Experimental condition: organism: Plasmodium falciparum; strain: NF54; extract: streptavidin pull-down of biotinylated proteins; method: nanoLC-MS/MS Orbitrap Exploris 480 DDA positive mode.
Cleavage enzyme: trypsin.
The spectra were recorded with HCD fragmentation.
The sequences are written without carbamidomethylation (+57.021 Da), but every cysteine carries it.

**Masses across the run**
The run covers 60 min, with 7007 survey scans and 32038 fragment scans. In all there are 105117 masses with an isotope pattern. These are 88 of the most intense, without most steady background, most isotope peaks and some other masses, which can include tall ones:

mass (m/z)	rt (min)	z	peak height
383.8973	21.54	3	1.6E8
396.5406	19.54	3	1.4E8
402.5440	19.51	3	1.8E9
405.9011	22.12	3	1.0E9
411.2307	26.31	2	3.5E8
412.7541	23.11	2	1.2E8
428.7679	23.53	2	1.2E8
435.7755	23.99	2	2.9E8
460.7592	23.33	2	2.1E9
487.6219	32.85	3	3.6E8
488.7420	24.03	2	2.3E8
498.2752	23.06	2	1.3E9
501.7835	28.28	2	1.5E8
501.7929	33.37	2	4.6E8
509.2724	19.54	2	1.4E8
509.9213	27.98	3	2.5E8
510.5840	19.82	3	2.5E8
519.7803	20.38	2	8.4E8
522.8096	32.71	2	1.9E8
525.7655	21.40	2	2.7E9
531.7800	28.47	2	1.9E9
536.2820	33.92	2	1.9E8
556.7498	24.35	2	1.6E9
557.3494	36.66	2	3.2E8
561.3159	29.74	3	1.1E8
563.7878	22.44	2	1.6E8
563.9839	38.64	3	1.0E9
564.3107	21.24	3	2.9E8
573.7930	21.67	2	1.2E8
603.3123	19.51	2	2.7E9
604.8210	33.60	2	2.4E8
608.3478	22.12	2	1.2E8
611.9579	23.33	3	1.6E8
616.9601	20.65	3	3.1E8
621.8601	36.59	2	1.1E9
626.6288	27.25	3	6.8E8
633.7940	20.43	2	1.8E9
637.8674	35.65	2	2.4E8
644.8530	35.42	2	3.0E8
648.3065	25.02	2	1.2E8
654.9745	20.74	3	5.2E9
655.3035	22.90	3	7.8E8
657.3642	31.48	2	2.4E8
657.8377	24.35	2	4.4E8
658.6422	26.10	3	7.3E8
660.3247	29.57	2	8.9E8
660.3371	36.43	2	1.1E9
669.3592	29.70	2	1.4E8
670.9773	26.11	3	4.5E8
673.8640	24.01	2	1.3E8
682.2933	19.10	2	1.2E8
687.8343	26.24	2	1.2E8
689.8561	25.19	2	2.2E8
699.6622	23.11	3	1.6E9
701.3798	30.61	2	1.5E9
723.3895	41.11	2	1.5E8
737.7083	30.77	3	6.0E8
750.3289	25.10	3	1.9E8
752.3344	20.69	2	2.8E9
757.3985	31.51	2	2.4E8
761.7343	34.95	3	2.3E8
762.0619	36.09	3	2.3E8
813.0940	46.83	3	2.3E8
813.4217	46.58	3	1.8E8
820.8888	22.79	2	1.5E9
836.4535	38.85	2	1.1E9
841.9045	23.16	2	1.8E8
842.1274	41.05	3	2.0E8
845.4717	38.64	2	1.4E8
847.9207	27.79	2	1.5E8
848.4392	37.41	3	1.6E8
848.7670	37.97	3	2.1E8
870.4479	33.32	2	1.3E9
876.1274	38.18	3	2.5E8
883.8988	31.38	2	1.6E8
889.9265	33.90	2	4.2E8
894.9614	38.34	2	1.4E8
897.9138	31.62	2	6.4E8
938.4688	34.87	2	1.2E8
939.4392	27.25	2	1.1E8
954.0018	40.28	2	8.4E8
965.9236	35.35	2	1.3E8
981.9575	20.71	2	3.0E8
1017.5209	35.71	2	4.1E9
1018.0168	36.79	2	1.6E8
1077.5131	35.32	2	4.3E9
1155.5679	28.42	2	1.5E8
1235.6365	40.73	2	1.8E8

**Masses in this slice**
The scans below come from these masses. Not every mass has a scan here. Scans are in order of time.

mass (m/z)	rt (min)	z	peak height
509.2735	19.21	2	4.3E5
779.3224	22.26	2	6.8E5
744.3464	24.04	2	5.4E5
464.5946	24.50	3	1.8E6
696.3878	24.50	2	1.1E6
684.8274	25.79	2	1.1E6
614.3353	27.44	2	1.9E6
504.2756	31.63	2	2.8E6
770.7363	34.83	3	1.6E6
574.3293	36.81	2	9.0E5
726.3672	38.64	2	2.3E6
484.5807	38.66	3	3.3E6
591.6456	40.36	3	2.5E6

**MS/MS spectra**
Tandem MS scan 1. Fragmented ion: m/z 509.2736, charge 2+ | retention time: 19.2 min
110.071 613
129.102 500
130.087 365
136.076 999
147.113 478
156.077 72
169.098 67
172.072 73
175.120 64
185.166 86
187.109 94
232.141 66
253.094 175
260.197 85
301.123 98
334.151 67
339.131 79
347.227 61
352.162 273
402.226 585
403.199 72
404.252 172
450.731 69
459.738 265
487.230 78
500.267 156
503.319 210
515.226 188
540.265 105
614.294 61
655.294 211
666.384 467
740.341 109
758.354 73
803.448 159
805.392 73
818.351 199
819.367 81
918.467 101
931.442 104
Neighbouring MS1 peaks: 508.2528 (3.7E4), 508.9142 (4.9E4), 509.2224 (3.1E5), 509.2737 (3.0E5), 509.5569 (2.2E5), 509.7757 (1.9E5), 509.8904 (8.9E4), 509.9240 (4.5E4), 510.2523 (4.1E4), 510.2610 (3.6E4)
Likeliest peptide: VDHYVGSLK
Confidence: 99%
Not ruled out: nothing close
Peaks accounted for: 147.113: y1, 260.197: y2, 347.227: y3, 404.252: y4, 503.319: y5, 666.384: y6, 803.448: y7, 402.226: y7++, 918.467: y8, 459.738: y8++, 352.162: b3, 515.226: b4, 614.294: b5, 758.354: b7, 129.102: y1-H2O, 130.087: y1-NH3, 450.731: y8-H2O++, 334.151: b3-H2O, 740.341: b7-H2O, 187.109: a2, 487.230: a4, 500.267: prec-H2O++, 253.094: DH internal, 110.071: Imm-H, 136.076: Imm-Y

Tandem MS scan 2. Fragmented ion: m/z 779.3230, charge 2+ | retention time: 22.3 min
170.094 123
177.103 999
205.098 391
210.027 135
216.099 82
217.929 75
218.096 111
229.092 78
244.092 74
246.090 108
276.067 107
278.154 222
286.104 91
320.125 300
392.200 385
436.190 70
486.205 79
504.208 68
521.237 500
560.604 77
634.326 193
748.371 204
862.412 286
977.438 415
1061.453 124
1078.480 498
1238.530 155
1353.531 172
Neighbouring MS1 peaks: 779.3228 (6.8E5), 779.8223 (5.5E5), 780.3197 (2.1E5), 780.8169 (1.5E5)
Likeliest peptide: GFDCTDNNIENMK
Confidence: 99%
Not ruled out: nothing close
Peaks accounted for: 278.154: y2, 392.200: y3, 521.237: y4, 634.326: y5, 748.371: y6, 862.412: y7, 977.438: y8, 1078.480: y9, 1238.530: y10, 1353.531: y11, 205.098: b2, 320.125: b3, 504.208: y4-NH3, 1061.453: y9-NH3, 177.103: a2, 216.099: EN-CO internal, 218.096: NM-CO internal, 229.092: NN internal, 244.092: EN internal, 246.090: NM internal, 276.067: DC internal

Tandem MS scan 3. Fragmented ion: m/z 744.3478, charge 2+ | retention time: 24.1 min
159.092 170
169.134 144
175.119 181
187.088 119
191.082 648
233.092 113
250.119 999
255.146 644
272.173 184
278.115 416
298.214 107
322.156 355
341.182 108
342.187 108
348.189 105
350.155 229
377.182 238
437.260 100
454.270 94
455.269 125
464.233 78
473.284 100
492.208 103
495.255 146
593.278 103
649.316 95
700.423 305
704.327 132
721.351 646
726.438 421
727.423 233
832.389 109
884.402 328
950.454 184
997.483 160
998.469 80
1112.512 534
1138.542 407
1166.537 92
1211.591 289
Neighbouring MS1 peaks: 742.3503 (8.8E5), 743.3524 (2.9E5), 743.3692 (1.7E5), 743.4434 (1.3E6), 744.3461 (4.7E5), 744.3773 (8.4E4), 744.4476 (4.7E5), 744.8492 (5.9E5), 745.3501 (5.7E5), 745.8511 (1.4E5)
Likeliest peptide: YWSTTQPEFSNK
Confidence: 90%
Not ruled out: nothing close
Peaks accounted for: 348.189: y3, 495.255: y4, 721.351: y6, 950.454: y8, 1138.542: y10, 350.155: b2, 704.327: y6-NH3, 832.389: y7-NH3, 322.156: a2, 159.092: Imm-W

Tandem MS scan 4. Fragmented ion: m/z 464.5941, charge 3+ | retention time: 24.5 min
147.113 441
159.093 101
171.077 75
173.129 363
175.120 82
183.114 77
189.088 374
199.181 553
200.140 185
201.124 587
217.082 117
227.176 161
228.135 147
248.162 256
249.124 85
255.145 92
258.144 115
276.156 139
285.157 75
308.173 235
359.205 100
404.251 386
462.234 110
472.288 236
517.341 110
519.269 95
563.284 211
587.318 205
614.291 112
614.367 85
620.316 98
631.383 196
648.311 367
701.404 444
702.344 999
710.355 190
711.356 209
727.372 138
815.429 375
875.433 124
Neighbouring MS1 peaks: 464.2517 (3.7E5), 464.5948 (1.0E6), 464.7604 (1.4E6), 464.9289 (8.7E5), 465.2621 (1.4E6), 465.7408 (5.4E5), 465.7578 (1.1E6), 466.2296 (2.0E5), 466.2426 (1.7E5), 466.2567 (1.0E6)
Likeliest peptide: GIHPNELNIGVTK
Confidence: 99%
Not ruled out: nothing close
Peaks accounted for: 147.113: y1, 248.162: y2, 404.251: y4, 517.341: y5, 631.383: y6, 308.173: b3, 519.269: b5, 648.311: b6, 875.433: b8, 620.316: a6, 258.144: GVT internal, 285.157: NIG internal
Likely interfering peptide: ILDDLSPR/2 at m/z 464.76, with 175.120: y1, 227.176: b2, 359.205: y3, 472.288: y4, 587.318: y5, 702.344: y6, 815.429: y7

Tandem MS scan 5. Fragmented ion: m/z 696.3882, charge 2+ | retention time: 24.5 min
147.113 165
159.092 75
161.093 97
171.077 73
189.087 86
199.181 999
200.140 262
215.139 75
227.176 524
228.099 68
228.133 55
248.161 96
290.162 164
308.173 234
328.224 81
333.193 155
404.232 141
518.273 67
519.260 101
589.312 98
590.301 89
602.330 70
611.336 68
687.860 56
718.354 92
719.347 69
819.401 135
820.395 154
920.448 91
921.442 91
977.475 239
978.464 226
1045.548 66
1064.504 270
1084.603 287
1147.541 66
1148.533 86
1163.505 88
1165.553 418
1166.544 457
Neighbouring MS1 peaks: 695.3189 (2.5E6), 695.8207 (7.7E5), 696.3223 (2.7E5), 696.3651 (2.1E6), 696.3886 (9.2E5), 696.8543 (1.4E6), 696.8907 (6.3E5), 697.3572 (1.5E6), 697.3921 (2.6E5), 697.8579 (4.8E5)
The same neutral mass as scan 4, at another charge and at about the same time. Recurring here: scan 4's b3, y1 and y2.
Likeliest peptide: GIHPNELNIGVTK
Confidence: 99%
Not ruled out: nothing close
Peaks accounted for: 147.113: y1, 248.161: y2, 1084.603: y10, 611.336: y11++, 308.173: b3, 1045.548: b10, 602.330: y11-H2O++, 290.162: b3-H2O

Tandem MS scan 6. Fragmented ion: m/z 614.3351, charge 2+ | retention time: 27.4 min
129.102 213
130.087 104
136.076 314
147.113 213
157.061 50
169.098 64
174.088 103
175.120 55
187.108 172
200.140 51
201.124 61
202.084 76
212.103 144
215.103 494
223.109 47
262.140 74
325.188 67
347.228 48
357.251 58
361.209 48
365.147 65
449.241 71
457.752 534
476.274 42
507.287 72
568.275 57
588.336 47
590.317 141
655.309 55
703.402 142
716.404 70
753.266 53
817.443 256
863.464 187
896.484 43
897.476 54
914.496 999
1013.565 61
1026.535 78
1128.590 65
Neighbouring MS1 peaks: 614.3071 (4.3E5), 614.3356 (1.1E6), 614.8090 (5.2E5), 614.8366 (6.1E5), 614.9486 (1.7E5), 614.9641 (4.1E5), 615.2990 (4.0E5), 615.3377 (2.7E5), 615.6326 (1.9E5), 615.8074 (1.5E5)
Likeliest peptide: VDVPNINESLK
Confidence: 99%
Not ruled out: nothing close
Peaks accounted for: 147.113: y1, 347.228: y3, 476.274: y4, 590.317: y5, 703.402: y6, 817.443: y7, 914.496: y8, 457.752: y8++, 1013.565: y9, 507.287: y9++, 1128.590: y10, 215.103: b2, 129.102: y1-H2O, 130.087: y1-NH3, 896.484: y8-H2O, 897.476: y8-NH3, 449.241: y8-NH3++, 187.108: a2, 201.124: SL internal, 212.103: PN internal, 325.188: PNI internal, 568.275: PNINE internal, 655.309: PNINES internal

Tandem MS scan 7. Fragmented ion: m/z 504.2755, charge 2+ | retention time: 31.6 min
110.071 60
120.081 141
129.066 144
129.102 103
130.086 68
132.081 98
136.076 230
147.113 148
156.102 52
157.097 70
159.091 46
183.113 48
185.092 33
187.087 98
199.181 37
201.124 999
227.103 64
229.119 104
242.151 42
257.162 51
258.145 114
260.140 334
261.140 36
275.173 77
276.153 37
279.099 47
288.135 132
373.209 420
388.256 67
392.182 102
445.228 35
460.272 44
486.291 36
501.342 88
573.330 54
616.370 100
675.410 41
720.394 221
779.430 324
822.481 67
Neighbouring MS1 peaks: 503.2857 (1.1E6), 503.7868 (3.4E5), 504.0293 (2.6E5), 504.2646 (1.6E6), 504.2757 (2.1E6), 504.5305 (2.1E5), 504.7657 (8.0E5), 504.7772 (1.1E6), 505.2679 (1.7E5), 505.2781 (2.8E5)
Likeliest peptide: DIYDILQK
Confidence: 99%
Not ruled out: nothing close
Peaks accounted for: 147.113: y1, 275.173: y2, 388.256: y3, 501.342: y4, 616.370: y5, 779.430: y6, 229.119: b2, 392.182: b3, 129.102: y1-H2O, 130.086: y1-NH3, 257.162: y2-H2O, 258.145: y2-NH3, 201.124: a2, 242.151: LQ internal, 279.099: YD internal, 136.076: Imm-Y

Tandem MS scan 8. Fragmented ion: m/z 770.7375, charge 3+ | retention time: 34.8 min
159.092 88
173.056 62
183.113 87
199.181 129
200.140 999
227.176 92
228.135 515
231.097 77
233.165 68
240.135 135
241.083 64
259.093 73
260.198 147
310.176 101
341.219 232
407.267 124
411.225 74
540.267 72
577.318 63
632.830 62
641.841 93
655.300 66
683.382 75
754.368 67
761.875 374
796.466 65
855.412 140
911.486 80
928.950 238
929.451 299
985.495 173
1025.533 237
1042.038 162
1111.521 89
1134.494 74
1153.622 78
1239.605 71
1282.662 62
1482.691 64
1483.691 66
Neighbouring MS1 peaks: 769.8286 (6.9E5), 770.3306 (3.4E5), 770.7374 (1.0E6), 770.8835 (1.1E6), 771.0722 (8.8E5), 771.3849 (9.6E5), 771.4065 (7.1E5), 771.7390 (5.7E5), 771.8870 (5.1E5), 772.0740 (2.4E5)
Likeliest peptide: NIIIFGGINEKDEIVDETYK
Confidence: 99%
Not ruled out: nothing close
Peaks accounted for: 310.176: y2, 411.225: y3, 540.267: y4, 655.300: y5, 754.368: y6, 1111.521: y9, 1239.605: y10, 1482.691: y12, 855.412: y15++, 928.950: y16++, 985.495: y17++, 1042.038: y18++, 228.135: b2, 341.219: b3, 200.140: a2, 199.181: II-CO internal, 227.176: II internal, 231.097: ET internal, 929.451: y16++ 13C, 1483.691: y12 13C
Likely interfering peptide: EEEKNDLFEFLK/2 at m/z 770.88, with 259.093: b2, 260.198: y2, 407.267: y3, 683.382: y5, 796.466: y6, 911.486: y7, 1025.533: y8, 1134.494: b9, 1153.622: y9

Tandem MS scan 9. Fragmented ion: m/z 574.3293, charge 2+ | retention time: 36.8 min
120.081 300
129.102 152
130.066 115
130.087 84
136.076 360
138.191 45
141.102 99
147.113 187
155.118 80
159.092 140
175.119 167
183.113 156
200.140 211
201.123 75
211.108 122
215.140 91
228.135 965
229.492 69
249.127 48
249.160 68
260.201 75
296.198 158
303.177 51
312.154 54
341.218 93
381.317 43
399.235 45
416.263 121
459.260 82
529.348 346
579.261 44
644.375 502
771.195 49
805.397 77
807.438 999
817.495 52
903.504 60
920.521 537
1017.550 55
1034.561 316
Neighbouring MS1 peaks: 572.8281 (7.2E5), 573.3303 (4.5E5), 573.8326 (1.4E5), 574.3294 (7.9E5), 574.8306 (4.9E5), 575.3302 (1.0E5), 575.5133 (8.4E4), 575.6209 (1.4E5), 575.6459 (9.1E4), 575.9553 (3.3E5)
Likeliest peptide: INIYDILQR
Confidence: 99%
Not ruled out: nothing close
Peaks accounted for: 175.119: y1, 303.177: y2, 416.263: y3, 529.348: y4, 644.375: y5, 807.438: y6, 920.521: y7, 1034.561: y8, 228.135: b2, 341.218: b3, 399.235: y3-NH3, 903.504: y7-NH3, 211.108: b2-NH3, 200.140: a2, 136.076: Imm-Y

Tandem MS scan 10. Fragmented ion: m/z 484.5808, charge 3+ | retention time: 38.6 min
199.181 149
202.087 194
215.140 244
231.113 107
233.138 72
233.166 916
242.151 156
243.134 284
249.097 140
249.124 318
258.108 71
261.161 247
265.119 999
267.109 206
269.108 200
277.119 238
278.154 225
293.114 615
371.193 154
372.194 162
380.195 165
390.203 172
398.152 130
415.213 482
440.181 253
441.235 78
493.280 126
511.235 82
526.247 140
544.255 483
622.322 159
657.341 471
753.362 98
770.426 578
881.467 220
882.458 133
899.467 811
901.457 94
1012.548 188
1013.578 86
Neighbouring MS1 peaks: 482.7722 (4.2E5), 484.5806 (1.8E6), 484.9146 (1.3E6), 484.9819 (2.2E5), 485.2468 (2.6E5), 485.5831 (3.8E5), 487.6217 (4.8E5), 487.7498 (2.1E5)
Likeliest peptide: YEFIELIEHMK
Confidence: 99%
Not ruled out: nothing close
Peaks accounted for: 278.154: y2, 415.213: y3, 544.255: y4, 657.341: y5, 770.426: y6, 899.467: y7, 1012.548: y8, 293.114: b2, 440.181: b3, 526.247: y4-H2O, 881.467: y7-H2O, 441.235: y7-H2O++, 265.119: a2, 215.140: IE-CO internal, 233.166: FI-CO internal, 243.134: IE internal, 249.097: EH-H2O internal, 249.124: EF-CO internal, 261.161: FI internal, 267.109: EH internal, 269.108: HM internal, 277.119: EF internal, 372.194: EFI-H2O internal, 380.195: IEH internal, 390.203: EFI internal, 398.152: EHM internal, 493.280: LIEH internal, 511.235: IEHM internal

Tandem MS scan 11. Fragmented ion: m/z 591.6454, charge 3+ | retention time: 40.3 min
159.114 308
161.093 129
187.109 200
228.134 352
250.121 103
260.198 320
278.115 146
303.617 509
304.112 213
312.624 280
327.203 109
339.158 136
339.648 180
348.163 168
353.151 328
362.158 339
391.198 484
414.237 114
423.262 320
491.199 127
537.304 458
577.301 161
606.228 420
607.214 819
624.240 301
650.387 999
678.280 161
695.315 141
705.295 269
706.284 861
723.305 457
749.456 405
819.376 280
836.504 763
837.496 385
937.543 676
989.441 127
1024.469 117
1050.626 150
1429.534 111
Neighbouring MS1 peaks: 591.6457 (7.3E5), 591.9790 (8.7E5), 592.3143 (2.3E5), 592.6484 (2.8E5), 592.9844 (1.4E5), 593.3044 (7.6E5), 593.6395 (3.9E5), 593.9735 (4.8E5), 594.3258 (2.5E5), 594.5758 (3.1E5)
Likeliest peptide: QNEHDVLTSVLNYLK
Confidence: 99%
Not ruled out: nothing close
Peaks accounted for: 260.198: y2, 423.262: y3, 537.304: y4, 650.387: y5, 749.456: y6, 937.543: y8, 1050.626: y9, 624.240: b5, 312.624: b5++, 723.305: b6, 362.158: b6++, 1024.469: b9, 491.199: b4-H2O, 606.228: b5-H2O, 607.214: b5-NH3, 303.617: b5-H2O++, 304.112: b5-NH3++, 705.295: b6-H2O, 706.284: b6-NH3, 353.151: b6-H2O++, 819.376: b7-NH3, 695.315: a6, 159.114: SV-CO internal, 187.109: SV internal, 228.134: LN internal, 250.121: NY-CO internal, 278.115: NY internal, 327.203: VLN internal, 391.198: LNY internal, 414.237: SVLN internal

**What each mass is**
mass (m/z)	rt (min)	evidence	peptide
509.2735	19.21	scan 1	VDHYVGSLK
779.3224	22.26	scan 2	GFDCTDNNIENMK
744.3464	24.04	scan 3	YWSTTQPEFSNK
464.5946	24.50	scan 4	GIHPNELNIGVTK
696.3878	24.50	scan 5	GIHPNELNIGVTK
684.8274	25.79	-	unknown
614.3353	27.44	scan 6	VDVPNINESLK
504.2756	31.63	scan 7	DIYDILQK
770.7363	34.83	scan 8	NIIIFGGINEKDEIVDETYK
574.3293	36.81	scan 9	INIYDILQR
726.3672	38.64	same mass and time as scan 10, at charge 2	YEFIELIEHMK
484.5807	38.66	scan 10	YEFIELIEHMK
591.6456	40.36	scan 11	QNEHDVLTSVLNYLK